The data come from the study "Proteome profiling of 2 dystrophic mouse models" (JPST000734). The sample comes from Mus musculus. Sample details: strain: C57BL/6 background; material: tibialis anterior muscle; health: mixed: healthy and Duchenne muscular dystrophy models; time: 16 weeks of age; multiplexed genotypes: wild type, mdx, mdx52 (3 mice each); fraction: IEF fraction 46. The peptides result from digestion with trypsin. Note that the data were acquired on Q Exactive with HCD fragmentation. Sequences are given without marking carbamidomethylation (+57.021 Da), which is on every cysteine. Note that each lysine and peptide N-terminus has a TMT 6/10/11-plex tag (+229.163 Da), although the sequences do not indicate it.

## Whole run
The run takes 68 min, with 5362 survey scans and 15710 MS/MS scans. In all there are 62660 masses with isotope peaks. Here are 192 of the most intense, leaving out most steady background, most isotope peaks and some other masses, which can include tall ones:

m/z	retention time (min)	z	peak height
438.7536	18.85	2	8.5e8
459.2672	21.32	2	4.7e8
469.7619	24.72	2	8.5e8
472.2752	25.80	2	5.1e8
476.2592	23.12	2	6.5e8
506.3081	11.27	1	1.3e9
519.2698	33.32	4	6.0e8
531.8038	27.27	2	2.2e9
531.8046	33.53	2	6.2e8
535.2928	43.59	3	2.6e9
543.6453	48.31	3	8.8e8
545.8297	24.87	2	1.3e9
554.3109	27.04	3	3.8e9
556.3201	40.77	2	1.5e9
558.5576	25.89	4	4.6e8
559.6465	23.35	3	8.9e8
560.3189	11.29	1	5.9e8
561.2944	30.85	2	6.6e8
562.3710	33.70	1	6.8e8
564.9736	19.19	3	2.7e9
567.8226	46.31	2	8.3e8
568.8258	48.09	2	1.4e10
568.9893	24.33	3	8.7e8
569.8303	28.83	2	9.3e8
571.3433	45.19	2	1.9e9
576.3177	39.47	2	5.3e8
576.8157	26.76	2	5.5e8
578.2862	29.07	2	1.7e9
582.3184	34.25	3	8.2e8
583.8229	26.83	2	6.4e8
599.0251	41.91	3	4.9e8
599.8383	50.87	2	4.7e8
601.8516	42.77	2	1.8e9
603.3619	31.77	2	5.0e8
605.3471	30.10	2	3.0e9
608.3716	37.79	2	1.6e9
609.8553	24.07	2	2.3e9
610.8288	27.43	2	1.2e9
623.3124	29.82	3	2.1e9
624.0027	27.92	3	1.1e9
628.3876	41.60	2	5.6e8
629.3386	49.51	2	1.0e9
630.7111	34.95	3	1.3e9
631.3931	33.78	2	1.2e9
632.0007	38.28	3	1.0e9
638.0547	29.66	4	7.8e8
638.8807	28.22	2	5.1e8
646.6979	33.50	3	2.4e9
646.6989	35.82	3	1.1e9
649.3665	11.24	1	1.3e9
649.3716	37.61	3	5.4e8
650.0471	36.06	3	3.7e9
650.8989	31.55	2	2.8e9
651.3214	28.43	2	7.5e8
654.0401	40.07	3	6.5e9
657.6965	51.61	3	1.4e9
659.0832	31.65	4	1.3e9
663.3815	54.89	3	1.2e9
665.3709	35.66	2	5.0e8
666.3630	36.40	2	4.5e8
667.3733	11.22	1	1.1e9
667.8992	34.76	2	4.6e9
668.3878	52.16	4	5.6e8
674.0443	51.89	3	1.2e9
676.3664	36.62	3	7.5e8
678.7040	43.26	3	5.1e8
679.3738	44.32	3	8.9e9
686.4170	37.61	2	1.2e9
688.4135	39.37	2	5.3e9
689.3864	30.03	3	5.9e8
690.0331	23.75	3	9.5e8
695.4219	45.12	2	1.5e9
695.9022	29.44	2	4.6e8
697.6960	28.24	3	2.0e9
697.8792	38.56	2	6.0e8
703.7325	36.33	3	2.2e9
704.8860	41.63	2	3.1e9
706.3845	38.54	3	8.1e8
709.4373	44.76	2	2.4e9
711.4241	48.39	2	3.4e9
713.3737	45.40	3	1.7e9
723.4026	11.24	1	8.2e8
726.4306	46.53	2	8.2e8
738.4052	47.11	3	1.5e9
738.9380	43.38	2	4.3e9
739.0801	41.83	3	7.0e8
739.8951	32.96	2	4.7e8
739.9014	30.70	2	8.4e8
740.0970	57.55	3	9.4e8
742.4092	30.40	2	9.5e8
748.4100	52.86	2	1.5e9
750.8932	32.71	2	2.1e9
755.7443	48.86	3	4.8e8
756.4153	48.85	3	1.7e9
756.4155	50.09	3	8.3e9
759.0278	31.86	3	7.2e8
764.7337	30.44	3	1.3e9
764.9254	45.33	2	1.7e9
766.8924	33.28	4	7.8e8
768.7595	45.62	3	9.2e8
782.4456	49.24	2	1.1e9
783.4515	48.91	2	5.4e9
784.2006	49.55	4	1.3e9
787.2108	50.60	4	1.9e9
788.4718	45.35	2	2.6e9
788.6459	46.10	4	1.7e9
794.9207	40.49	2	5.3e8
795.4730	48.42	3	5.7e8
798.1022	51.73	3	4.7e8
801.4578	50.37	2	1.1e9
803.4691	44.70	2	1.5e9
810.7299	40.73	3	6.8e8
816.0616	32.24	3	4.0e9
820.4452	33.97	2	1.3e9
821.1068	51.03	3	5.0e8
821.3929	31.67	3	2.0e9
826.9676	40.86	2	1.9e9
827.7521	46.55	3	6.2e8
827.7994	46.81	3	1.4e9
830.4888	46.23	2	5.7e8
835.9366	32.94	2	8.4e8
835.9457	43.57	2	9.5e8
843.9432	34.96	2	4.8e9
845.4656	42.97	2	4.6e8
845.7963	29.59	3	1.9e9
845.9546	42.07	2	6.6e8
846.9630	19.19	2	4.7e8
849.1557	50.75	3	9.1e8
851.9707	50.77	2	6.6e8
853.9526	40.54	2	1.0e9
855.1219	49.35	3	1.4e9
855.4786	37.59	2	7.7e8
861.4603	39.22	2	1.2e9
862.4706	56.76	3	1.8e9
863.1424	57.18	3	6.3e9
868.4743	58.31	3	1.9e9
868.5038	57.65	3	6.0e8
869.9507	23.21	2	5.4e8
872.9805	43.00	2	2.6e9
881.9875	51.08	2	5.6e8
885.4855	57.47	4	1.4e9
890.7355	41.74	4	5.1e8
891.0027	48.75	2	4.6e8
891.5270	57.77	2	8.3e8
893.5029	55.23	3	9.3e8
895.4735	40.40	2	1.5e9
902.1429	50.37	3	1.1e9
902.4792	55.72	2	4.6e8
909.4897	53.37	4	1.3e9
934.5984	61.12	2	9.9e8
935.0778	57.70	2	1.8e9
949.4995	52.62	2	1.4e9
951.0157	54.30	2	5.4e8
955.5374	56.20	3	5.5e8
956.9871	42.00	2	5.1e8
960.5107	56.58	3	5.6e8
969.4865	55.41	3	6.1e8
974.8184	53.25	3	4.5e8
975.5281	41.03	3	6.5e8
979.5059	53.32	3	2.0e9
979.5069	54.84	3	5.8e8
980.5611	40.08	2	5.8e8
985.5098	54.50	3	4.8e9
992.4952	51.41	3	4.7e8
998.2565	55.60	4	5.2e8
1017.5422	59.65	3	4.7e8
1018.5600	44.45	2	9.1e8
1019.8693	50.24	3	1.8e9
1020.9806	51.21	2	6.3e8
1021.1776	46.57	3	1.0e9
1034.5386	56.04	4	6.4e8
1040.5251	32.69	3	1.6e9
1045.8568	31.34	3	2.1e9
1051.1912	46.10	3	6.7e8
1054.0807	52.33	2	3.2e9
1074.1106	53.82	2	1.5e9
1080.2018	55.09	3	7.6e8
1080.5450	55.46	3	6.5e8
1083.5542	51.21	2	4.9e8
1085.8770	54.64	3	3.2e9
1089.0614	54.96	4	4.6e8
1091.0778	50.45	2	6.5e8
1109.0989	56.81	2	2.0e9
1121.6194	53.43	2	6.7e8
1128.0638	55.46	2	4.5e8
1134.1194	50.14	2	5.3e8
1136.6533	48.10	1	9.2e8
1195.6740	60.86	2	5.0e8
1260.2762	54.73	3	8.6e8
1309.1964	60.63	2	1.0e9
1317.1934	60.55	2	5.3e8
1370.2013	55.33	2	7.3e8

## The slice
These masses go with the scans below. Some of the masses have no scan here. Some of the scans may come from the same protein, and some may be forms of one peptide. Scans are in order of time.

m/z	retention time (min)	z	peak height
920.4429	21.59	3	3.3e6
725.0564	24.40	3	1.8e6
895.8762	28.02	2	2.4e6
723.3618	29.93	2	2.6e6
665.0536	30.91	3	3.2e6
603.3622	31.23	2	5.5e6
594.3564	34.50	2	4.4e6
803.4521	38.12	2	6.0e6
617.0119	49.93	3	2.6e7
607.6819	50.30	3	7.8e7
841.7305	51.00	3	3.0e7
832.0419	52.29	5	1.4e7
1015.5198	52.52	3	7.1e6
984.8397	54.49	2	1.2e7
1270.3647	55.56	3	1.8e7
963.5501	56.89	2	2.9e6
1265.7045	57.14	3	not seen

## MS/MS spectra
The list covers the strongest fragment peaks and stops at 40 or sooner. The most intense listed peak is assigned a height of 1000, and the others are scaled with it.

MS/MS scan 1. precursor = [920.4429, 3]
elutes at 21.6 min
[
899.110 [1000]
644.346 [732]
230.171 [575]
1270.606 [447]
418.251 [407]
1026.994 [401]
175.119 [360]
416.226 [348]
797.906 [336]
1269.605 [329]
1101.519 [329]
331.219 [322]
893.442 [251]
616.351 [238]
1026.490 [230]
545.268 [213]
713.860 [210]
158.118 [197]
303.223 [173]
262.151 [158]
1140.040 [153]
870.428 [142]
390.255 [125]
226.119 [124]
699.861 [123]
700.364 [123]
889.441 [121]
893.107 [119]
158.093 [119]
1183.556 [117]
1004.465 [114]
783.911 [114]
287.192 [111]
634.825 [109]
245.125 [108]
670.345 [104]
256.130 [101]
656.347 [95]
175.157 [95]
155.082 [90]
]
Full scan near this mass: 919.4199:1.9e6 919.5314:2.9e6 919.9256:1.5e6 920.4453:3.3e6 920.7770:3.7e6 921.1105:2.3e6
First choice: TSPEPQRENASPAPGTTAEEAM[+15.9949]SR
Conf.: fairly confident, 85%
Alternatives: TSPEPQRENASPAP[+15.9949]GTTAEEAMSR - doubtful, 5%
These differ only in where the modification sits.
Ion assignments (first sequence):
y1	175.12
y2	262.15
b1	331.22
b2	418.25
b4	644.35
b9++	634.83
b10++	670.35
b11++	713.86
b13++	797.91
y1-NH3	158.09
y2-NH3	245.13
y4-CH4SO	416.23
y5-CH4SO	545.27
y10-CH4SO	1004.47
y11-CH4SO	1101.52
y13-CH4SO	1269.61
a1	303.22
a2	390.26
a4	616.35
precursor-CH4SO+++	899.11
int APG	226.12
int ASP	256.13
whole tag	230.17
y13-CH4SO isotope	1270.61

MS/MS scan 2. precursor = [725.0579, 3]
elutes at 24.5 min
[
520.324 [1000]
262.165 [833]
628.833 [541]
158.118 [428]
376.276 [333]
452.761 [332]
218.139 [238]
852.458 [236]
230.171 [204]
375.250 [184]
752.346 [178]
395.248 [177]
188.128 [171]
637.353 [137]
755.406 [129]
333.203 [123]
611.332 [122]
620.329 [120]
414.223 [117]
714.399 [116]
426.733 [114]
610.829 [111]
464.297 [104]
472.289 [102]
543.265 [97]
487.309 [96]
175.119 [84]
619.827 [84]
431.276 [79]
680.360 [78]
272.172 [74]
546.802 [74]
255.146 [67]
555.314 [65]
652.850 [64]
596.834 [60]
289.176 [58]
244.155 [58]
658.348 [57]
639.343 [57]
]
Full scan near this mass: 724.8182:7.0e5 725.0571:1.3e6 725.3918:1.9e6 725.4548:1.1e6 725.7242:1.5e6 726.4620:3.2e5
First choice: KSN[+0.9840]DTSQTPPGETVPR
Conf.: confident, 98%
Alternatives: -
Ion assignments:
y1	175.12
y2	272.17
y4	472.29
y6	658.35
y7	755.41
y8	852.46
y8++	426.73
b3++	395.25
b4++	452.76
b6++	546.80
b7++	610.83
y2-NH3	255.15
whole tag	230.17
b7++ isotope	611.33

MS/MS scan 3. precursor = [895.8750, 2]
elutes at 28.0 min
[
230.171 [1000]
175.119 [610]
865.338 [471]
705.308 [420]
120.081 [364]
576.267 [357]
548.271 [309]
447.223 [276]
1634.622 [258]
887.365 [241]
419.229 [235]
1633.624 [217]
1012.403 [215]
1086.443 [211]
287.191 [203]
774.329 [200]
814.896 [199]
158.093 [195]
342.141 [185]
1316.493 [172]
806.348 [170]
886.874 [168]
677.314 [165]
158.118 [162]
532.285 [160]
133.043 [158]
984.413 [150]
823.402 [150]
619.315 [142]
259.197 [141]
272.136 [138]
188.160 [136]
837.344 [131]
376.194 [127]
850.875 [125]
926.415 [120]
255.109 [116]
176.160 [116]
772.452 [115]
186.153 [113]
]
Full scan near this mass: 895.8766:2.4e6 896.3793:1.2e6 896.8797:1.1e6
First choice: GCEECFCSGVSNR
Conf.: confident, 99%
Alternatives: -
Ion assignments:
y1	175.12
y3	376.19
y5	532.29
y6	619.32
y8	926.42
y9	1086.44
b1	287.19
b2	447.22
b3	576.27
b4	705.31
b5	865.34
b6	1012.40
b9	1316.49
y1-NH3	158.09
y2-NH3	272.14
a1	259.20
a2	419.23
a3	548.27
a4	677.31
a5	837.34
a6	984.41
precursor-H2O++	886.87
precursor-NH3++	887.37
imm F	120.08
imm C(cam)	133.04
whole tag	230.17

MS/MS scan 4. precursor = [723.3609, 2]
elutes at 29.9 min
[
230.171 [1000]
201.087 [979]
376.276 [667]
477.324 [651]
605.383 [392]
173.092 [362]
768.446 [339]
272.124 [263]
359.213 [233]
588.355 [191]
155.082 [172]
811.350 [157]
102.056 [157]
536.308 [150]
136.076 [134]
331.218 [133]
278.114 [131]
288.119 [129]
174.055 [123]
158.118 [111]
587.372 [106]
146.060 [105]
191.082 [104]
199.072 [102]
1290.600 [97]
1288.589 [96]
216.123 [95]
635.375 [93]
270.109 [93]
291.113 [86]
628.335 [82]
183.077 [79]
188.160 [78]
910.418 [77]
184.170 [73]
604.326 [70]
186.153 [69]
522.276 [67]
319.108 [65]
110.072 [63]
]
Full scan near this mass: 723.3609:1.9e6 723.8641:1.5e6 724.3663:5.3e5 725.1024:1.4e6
First choice: EYCEVCK
Conf.: confident, 99%
Alternatives: -
Ion assignments:
y1	376.28
y2	536.31
y3	635.38
b1	359.21
b2	522.28
b4	811.35
b5	910.42
a1	331.22
imm E	102.06
imm Y	136.08
whole tag	230.17

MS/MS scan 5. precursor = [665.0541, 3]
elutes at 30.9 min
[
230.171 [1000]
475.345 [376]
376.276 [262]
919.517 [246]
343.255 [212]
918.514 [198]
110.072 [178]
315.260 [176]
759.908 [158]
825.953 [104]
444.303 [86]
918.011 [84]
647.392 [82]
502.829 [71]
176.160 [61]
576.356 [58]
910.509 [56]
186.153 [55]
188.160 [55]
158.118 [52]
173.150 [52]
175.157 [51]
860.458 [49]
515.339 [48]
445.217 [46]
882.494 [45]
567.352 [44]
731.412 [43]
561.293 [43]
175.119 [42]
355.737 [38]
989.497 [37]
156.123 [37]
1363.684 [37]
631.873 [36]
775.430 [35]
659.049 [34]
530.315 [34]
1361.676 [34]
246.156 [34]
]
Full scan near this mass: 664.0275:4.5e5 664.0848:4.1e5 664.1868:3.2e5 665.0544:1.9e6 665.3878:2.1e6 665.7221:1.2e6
First choice: ITASEEEKGDVK
Conf.: confident, 99%
Alternatives: -
Ion assignments:
y1	376.28
y2	475.35
y4	647.39
y5++	502.83
y6++	567.35
y7++	631.87
y10++	775.43
y11++	825.95
b1	343.26
b2	444.30
b3	515.34
b5	731.41
b6	860.46
b7	989.50
b10++	759.91
a1	315.26
precursor-H2O+++	659.05
int KGD	530.32
whole tag	230.17

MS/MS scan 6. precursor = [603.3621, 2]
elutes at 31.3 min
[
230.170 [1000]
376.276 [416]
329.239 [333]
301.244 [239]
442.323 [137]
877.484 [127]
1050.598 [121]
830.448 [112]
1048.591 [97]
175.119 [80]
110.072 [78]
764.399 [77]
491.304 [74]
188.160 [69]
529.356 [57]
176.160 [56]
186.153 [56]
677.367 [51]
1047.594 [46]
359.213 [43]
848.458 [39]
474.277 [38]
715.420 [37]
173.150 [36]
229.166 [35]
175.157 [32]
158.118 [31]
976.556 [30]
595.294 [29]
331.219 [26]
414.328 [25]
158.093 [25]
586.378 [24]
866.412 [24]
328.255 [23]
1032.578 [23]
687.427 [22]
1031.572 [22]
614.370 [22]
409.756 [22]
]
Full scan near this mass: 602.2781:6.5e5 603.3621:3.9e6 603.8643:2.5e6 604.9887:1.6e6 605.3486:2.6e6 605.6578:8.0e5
First choice: VLSGEDK
Conf.: confident, 99%
Alternatives: -
Ion assignments:
y1	376.28
y2	491.30
y4	677.37
y5	764.40
y6	877.48
b1	329.24
b2	442.32
b3	529.36
b4	586.38
b5	715.42
b6	830.45
y2-NH3	474.28
a1	301.24
a2	414.33
a5	687.43
whole tag	230.17

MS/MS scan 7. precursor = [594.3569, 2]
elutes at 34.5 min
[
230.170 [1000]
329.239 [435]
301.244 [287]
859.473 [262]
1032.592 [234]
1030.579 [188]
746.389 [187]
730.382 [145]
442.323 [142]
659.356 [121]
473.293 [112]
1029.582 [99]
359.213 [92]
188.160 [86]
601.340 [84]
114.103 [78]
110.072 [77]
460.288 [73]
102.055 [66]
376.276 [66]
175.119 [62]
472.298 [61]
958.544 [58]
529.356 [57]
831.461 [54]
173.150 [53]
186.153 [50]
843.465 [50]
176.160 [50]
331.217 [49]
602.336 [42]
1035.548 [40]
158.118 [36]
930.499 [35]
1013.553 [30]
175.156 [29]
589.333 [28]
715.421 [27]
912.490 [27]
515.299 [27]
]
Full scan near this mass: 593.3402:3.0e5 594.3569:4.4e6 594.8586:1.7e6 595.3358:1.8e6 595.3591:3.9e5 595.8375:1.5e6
Relative to scan 6, this peptide measures about 18.01 Da lighter. Shared peaks include that scan's b1, b2, b3, b5 and y1. Shifted by that mass: scan 6's y2 to 473.29, y4 to 659.36, y5 to 746.39, y6 to 859.47.
First choice: VLSGED[-18.0106]K
Conf.: fairly confident, 90%
Alternatives: -
Ion assignments:
y1	376.28
y2	473.29
y3	602.34
y4	659.36
y5	746.39
y6	859.47
b1	329.24
b2	442.32
b3	529.36
b5	715.42
a1	301.24
imm E	102.06
whole tag	230.17

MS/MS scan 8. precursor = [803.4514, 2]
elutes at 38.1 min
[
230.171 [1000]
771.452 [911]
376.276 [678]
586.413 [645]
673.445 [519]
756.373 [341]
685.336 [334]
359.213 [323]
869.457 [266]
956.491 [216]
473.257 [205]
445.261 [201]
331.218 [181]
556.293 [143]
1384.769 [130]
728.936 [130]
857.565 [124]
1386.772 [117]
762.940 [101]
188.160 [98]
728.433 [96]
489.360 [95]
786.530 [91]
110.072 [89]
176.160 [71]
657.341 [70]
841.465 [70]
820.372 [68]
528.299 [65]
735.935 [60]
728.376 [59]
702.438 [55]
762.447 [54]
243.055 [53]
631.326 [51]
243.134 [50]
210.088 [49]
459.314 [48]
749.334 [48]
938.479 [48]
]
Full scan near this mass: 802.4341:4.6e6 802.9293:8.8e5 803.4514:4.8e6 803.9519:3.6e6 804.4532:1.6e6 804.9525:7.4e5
First choice: ENM[+15.9949]EAISPLK
Conf.: confident, 99%
Alternatives: -
Ion assignments:
y1	376.28
y2	489.36
y3	586.41
y4	673.45
y5	786.53
y6	857.57
b1	359.21
b2	473.26
b4	749.33
b5	820.37
b3-CH4SO	556.29
b4-CH4SO	685.34
b5-CH4SO	756.37
b6-CH4SO	869.46
b7-CH4SO	956.49
a1	331.22
a2	445.26
precursor-CH4SO++	771.45
whole tag	230.17

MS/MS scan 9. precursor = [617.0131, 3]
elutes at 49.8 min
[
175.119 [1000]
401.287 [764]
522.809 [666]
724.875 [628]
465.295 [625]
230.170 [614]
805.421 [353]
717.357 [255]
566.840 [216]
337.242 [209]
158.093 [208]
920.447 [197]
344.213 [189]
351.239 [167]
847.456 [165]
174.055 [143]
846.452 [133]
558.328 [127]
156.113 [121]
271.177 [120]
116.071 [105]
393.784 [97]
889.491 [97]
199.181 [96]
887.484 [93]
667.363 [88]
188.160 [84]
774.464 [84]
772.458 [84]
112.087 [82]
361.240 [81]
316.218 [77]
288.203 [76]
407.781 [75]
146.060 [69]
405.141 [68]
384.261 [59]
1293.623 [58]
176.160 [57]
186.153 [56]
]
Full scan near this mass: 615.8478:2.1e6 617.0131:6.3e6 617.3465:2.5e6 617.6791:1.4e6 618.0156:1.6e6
First choice: NKLDDAW[+31.9898]DLLR
Conf.: fairly confident, 90%
Alternatives: -
Ion assignments:
y1	175.12
y2	288.20
y3	401.29
y6	805.42
y7	920.45
b1	344.21
b2++	351.24
b3++	407.78
b4++	465.30
b5++	522.81
b6++	558.33
b7++	667.36
b8++	724.88
y1-NH3	158.09
y2-NH3	271.18
y3-NH3	384.26
y5-NH3	717.36
a1	316.22
int DAW[+31.9898]	405.14
imm R-NH3	112.09
whole tag	230.17

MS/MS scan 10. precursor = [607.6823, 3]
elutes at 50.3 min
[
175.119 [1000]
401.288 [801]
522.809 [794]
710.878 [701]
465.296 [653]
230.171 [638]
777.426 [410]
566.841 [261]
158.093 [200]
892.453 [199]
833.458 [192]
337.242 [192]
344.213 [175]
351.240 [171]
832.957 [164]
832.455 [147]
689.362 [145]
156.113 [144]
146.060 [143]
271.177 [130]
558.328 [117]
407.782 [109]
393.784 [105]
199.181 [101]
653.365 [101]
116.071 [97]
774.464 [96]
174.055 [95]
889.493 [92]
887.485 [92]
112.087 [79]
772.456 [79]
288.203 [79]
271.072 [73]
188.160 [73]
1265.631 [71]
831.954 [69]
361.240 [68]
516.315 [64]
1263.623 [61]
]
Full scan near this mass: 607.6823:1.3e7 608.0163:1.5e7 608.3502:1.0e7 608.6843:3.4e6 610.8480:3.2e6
Against scan 9, this peptide measures about 27.99 Da lighter. Recurring here: that scan's b2++, b3++, b4++, b5++, b6++, y1, y2 and y3. Moved by the same mass, divided by the ion's charge: scan 9's b7++ to 653.37, b8++ to 710.88, y6 to 777.43, y7 to 892.45.
First choice: NKLDDAW[+3.9949]DLLR
Conf.: fairly confident, 90%
Alternatives: -
Ion assignments:
y1	175.12
y2	288.20
y3	401.29
y4	516.32
y6	777.43
y7	892.45
b1	344.21
b2++	351.24
b3++	407.78
b4++	465.30
b5++	522.81
b6++	558.33
b7++	653.37
b8++	710.88
y1-NH3	158.09
y2-NH3	271.18
y5-NH3	689.36
imm R-NH3	112.09
whole tag	230.17

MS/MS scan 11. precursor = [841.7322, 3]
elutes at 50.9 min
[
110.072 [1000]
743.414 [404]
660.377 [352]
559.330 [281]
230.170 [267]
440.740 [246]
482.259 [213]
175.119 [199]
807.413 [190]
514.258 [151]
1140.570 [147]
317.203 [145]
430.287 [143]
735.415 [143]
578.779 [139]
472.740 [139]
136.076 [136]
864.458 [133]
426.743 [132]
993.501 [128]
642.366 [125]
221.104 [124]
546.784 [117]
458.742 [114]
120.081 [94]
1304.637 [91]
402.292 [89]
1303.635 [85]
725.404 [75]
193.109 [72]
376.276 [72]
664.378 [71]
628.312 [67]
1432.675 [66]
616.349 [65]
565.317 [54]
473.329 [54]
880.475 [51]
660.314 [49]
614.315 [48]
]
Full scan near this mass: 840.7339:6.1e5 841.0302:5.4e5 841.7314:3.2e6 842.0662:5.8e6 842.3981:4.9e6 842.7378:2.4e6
First choice: SIETM[+15.9949]HM[+15.9949]EYFEEAVNYLR
Conf.: confident, 99%
Alternatives: -
Ion assignments:
y1	175.12
y5	664.38
y6	735.42
y7	864.46
y8	993.50
y9	1140.57
y10	1303.64
y11	1432.68
b1	317.20
b2	430.29
b3	559.33
b4	660.38
b5	807.41
b6++	472.74
b4-H2O	642.37
b5-CH4SO	743.41
b6-CH4SO	880.48
a2	402.29
imm H	110.07
imm F	120.08
imm Y	136.08
whole tag	230.17
y10 isotope	1304.64

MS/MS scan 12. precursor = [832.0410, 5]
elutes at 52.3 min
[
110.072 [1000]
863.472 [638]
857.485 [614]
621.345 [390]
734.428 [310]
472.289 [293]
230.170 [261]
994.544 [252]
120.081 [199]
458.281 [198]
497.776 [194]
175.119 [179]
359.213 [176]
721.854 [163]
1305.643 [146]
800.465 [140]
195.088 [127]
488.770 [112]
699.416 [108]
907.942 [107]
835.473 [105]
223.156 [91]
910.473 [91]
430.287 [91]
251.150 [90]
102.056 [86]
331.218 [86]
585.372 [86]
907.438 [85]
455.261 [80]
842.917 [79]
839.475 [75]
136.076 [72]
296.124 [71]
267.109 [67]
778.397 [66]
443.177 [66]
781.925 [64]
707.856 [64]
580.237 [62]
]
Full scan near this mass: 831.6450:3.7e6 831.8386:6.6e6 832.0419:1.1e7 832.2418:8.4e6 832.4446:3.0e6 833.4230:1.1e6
First choice: EVYLEPSEEHIEEVSLKEEAFTIHGTNLPVTR selected as M+2
Conf.: confident, 99%
Alternatives: -
Ion assignments:
y1	175.12
y4	472.29
y5	585.37
y6	699.42
y7	800.47
y8	857.49
y9	994.54
y9++	497.78
b1	359.21
b2	458.28
b3	621.35
b4	734.43
b5	863.47
b9	1305.64
b10++	721.85
b11++	778.40
b12++	842.92
b13++	907.44
y4-NH3	455.26
y8-H2O	839.48
y9-H2O++	488.77
a1	331.22
a2	430.29
a5	835.47
int HG	195.09
int HI-CO	223.16
int HI	251.15
int EH	267.11
int EPSE	443.18
int PSEEH	580.24
imm E	102.06
imm H	110.07
imm F	120.08
imm Y	136.08
whole tag	230.17
b13++ isotope	907.94

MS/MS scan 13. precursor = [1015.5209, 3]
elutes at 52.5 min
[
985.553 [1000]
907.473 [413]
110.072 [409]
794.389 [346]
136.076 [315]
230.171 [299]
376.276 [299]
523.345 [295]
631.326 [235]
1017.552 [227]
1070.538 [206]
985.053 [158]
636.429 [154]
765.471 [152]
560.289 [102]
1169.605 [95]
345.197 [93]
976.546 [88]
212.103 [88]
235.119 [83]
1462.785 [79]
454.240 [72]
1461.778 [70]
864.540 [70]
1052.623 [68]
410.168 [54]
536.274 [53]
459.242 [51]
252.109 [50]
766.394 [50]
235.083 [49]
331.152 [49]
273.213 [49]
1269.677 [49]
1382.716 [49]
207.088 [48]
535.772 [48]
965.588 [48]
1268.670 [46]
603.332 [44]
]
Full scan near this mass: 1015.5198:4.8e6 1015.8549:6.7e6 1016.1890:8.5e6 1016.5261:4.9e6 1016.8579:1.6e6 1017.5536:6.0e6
First choice: DNTAYLYVVNHPNM[+15.9949]DSTVEIFK
Conf.: confident, 99%
Alternatives: -
Ion assignments:
y1	376.28
y2	523.35
y3	636.43
y4	765.47
y5	864.54
y6	965.59
y7	1052.62
b1	345.20
b2	459.24
b3	560.29
b4	631.33
b5	794.39
b6	907.47
b7	1070.54
b8	1169.61
b9	1268.67
b10	1382.72
y11-CH4SO	1461.78
a4	603.33
a5	766.39
int PN	212.10
int HP	235.12
int NH	252.11
imm H	110.07
imm Y	136.08
whole tag	230.17
b9 isotope	1269.68
y11-CH4SO isotope	1462.79

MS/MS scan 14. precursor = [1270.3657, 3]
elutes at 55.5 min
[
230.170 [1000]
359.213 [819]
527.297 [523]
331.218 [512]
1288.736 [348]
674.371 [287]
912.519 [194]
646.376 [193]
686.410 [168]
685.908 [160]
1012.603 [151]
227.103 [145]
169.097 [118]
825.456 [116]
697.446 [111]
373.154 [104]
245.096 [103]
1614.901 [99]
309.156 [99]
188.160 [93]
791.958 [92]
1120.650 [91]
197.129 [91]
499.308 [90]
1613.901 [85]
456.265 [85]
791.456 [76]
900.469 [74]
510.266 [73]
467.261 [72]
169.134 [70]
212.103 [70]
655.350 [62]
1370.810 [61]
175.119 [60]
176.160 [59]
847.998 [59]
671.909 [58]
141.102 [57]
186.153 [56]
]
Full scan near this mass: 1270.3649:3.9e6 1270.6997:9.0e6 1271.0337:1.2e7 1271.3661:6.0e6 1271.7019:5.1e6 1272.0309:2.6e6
First choice: EPAFPELKPNLEPM[+15.9949]QPEVPAPVVGLQPPASR
Conf.: confident, 99%
Alternatives: -
Ion assignments:
y1	175.12
y6	655.35
y8	825.46
y11	1120.65
y13	1288.74
y16	1613.90
b1	359.21
b2	456.27
b4	674.37
b6	900.47
b8	1370.81
b8++	685.91
b10++	791.46
b11++	848.00
b12++	912.52
y5-NH3	510.27
a1	331.22
a3	499.31
a4	646.38
int PA-CO	141.10
int PA	169.10
int VP-CO	169.13
int VP	197.13
int PN	212.10
int PE	227.10
int PM[+15.9949]	245.10
int PM[+15.9949]Q	373.15
int PELK	697.45
whole tag	230.17
b8++ isotope	686.41
b10++ isotope	791.96
y16 isotope	1614.90

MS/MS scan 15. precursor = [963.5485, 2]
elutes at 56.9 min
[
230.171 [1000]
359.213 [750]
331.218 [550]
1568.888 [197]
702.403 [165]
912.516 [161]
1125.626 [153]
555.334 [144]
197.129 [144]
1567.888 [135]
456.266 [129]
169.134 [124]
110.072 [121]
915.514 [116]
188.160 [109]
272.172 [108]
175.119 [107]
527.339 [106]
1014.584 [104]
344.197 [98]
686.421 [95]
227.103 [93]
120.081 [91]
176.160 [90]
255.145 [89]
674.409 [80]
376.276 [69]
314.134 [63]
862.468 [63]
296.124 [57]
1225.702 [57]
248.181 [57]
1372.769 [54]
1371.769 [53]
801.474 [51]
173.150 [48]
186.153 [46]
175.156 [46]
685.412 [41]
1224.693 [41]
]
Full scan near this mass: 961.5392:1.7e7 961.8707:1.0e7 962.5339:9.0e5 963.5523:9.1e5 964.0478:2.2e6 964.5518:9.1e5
First choice: EPVFVGGVPESLLTPR
Conf.: confident, 99%
Alternatives: -
Ion assignments:
y1	175.12
y2	272.17
y6	686.42
y8	912.52
y11	1125.63
y12	1224.69
y13	1371.77
y15	1567.89
b1	359.21
b2	456.27
b3	555.33
b4	702.40
b5	801.47
b7	915.51
b8	1014.58
y2-NH3	255.15
a1	331.22
a3	527.34
a4	674.41
int PV-CO	169.13
int PV	197.13
int PE	227.10
int PES-H2O	296.12
int PES	314.13
int PVF	344.20
imm F	120.08
whole tag	230.17
y12 isotope	1225.70
y13 isotope	1372.77
y15 isotope	1568.89

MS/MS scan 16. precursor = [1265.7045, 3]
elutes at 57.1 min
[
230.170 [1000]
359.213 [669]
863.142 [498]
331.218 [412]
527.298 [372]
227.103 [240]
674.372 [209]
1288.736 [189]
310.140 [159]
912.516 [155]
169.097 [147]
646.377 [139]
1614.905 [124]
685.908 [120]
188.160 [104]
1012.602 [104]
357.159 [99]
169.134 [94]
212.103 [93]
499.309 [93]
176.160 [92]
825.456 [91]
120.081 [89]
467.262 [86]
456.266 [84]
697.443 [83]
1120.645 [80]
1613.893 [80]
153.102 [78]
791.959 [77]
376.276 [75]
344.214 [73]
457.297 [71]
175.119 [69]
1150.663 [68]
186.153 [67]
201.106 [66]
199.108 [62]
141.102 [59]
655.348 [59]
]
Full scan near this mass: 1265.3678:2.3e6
First choice: EPAFPELKPNLEPMQPEVPAPVVGLQPPASR selected as M+2
Conf.: fairly confident, 90%
Alternatives: -
Ion assignments:
y1	175.12
y6	655.35
y8	825.46
y11	1120.65
y13	1288.74
y16	1613.89
b1	359.21
b2	456.27
b3	527.30
b4	674.37
b8++	685.91
b12++	912.52
a1	331.22
a3	499.31
a4	646.38
int PA-CO	141.10
int PA	169.10
int PE-CO	199.11
int PN	212.10
int PE	227.10
int PMQ	357.16
int PELK	697.44
imm F	120.08
whole tag	230.17
y16 isotope	1614.91

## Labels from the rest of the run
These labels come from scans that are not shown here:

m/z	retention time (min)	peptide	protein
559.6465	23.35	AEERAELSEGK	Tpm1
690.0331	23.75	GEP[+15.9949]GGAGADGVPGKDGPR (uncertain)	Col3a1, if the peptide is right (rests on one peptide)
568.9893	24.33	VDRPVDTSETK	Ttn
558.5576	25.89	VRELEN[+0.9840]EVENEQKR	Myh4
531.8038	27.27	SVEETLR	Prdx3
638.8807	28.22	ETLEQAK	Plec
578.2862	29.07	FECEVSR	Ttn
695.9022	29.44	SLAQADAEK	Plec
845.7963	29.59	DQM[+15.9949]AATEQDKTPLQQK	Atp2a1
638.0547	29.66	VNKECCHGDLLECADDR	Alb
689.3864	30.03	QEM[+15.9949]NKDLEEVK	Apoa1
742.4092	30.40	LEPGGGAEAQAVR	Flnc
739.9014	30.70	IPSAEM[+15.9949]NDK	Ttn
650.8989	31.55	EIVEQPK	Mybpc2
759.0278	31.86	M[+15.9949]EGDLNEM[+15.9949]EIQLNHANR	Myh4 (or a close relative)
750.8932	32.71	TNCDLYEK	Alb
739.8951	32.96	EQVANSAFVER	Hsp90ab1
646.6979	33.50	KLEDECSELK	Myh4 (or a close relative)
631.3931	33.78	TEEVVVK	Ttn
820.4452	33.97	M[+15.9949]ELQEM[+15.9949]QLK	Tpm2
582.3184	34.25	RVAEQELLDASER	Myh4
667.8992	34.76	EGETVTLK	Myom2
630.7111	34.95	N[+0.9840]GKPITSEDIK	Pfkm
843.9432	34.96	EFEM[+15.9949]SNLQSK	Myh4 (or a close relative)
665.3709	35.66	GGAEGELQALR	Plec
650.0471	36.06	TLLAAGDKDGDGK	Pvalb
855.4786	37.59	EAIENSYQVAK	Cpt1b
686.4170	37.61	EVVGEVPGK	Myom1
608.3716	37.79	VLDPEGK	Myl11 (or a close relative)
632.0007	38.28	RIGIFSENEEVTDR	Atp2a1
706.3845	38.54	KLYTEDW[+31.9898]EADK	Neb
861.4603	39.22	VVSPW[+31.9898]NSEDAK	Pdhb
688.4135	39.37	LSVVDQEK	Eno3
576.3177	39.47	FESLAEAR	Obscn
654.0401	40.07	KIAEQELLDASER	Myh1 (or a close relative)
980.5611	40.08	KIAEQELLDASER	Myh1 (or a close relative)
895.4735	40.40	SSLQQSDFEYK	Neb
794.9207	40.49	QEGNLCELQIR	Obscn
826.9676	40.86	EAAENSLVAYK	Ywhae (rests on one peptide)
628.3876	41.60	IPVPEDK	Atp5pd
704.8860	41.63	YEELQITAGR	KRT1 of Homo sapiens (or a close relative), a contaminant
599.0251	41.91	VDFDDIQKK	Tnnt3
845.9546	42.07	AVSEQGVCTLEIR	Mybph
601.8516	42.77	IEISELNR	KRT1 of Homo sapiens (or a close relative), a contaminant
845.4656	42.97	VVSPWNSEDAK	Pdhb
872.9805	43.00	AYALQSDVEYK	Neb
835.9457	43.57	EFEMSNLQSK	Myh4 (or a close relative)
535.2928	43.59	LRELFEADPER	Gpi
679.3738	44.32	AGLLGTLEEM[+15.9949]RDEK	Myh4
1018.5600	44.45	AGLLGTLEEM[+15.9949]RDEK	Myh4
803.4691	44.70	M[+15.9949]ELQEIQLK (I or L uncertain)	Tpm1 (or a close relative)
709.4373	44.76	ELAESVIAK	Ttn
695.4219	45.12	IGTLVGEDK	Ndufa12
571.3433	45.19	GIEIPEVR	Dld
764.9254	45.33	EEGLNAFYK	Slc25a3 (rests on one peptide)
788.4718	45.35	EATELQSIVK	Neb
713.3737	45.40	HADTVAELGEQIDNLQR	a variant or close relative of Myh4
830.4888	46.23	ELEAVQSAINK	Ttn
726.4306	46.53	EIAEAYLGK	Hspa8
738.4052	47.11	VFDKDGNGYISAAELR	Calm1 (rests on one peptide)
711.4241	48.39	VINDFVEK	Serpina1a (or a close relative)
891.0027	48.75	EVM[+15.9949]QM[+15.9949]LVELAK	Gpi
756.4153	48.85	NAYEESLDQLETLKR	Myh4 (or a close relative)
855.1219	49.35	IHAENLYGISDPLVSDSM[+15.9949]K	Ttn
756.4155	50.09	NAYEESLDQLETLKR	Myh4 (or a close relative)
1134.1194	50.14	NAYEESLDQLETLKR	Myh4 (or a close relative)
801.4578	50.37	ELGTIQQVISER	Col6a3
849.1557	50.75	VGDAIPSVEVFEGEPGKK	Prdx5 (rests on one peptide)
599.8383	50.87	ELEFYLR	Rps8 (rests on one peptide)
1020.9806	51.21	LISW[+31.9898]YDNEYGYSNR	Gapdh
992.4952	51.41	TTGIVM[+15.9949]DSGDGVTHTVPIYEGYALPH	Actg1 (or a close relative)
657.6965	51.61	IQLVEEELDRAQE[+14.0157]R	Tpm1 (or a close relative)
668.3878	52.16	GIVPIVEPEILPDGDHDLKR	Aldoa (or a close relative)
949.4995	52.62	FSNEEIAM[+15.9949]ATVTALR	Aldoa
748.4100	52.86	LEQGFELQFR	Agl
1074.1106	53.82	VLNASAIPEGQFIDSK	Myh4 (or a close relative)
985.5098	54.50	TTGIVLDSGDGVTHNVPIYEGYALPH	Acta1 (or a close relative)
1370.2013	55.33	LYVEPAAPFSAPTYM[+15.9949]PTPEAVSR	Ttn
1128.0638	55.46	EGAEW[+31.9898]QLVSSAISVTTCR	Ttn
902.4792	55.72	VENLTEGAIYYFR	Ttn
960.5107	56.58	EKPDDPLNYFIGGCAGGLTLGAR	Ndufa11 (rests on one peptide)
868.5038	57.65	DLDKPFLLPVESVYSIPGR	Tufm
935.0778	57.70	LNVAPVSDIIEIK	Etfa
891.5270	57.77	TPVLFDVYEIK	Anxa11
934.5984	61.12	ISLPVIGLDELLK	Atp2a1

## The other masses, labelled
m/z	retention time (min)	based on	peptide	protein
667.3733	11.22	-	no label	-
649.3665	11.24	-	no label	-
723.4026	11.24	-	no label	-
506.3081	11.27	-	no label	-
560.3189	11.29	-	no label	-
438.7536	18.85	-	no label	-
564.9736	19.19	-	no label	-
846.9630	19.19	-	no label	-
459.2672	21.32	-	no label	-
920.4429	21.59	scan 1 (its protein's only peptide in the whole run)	TSPEPQRENASPAPGTTAEEAM[+15.9949]SR (site uncertain)	Bag6 (rests on one peptide)
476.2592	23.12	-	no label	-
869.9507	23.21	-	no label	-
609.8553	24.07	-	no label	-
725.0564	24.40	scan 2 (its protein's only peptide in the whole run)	KSN[+0.9840]DTSQTPPGETVPR	Cast (rests on one peptide)
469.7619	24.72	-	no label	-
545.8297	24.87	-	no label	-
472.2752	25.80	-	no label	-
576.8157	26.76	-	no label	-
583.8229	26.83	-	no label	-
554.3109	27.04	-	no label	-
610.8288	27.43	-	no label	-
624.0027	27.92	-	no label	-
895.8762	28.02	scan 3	GCEECFCSGVSNR	Lama2
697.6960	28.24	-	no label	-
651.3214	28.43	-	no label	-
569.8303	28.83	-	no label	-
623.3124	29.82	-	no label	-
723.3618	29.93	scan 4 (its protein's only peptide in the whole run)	EYCEVCK	Ipp (rests on one peptide)
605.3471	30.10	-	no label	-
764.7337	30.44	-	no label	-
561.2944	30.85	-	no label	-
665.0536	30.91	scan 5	ITASEEEKGDVK	Xirp2
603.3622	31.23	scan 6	VLSGEDK	Hba (or a close relative)
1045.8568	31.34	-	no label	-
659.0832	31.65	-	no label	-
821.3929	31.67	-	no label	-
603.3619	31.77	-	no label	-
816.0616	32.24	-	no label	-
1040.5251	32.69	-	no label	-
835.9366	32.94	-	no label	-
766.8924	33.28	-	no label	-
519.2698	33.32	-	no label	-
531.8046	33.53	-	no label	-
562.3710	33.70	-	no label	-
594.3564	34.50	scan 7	VLSGED[-18.0106]K	Hba (or a close relative)
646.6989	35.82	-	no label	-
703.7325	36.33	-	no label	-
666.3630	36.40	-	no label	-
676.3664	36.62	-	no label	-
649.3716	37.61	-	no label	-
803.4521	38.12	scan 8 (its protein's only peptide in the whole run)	ENM[+15.9949]EAISPLK	Actl6a (rests on one peptide)
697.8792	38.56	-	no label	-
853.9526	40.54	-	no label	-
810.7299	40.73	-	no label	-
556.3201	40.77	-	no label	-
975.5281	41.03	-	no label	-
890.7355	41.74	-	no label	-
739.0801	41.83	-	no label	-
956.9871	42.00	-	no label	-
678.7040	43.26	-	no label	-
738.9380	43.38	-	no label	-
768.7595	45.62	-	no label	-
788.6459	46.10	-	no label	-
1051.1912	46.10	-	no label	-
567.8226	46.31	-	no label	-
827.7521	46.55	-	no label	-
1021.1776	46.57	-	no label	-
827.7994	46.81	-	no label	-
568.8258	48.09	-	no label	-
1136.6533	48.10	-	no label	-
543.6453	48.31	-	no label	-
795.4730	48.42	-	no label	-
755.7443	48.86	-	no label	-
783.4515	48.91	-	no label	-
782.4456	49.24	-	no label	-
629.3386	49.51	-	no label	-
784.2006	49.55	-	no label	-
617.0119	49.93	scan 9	NKLDDAW[+31.9898]DLLR	Lama2
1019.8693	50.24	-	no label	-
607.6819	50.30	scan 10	NKLDDAW[+3.9949]DLLR	Lama2
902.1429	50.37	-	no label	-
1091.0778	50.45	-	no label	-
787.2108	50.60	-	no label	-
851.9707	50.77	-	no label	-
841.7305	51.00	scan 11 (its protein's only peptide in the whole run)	SIETM[+15.9949]HM[+15.9949]EYFEEAVNYLR	Acot2 (rests on one peptide)
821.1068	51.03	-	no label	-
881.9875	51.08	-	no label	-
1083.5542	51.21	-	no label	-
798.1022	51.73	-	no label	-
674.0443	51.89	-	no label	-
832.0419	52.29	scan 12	EVYLEPSEEHIEEVSLKEEAFTIHGTNLPVTR selected as M+2	Lama2
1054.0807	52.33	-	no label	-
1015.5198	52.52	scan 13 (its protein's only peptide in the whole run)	DNTAYLYVVNHPNM[+15.9949]DSTVEIFK	Pon3 (rests on one peptide)
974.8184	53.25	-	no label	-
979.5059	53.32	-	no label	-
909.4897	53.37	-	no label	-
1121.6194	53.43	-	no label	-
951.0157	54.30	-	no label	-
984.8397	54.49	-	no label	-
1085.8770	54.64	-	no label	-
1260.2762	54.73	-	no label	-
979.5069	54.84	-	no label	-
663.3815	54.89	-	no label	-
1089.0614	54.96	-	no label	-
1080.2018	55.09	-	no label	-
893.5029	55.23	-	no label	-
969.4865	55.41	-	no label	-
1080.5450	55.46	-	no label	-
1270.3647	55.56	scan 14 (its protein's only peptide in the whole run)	EPAFPELKPNLEPM[+15.9949]QPEVPAPVVGLQPPASR	Prr33 (rests on one peptide)
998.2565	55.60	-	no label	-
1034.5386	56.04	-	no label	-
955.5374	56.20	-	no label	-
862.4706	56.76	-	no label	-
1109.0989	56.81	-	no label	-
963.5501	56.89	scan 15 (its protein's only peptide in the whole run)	EPVFVGGVPESLLTPR	Lama4 (rests on one peptide)
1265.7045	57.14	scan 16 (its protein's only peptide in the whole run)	EPAFPELKPNLEPMQPEVPAPVVGLQPPASR selected as M+2	Prr33 (rests on one peptide)
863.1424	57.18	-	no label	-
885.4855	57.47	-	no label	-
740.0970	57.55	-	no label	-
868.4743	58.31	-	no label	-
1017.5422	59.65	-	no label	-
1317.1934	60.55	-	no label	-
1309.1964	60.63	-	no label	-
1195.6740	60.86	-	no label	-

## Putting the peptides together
- Scans 3, 9, 10 and 12: 3 peptides of Laminin subunit alpha-2 (Lama2, Q60675). These scans cover residues 510-522, 636-667 and 1777-1787 of its 3118 residues.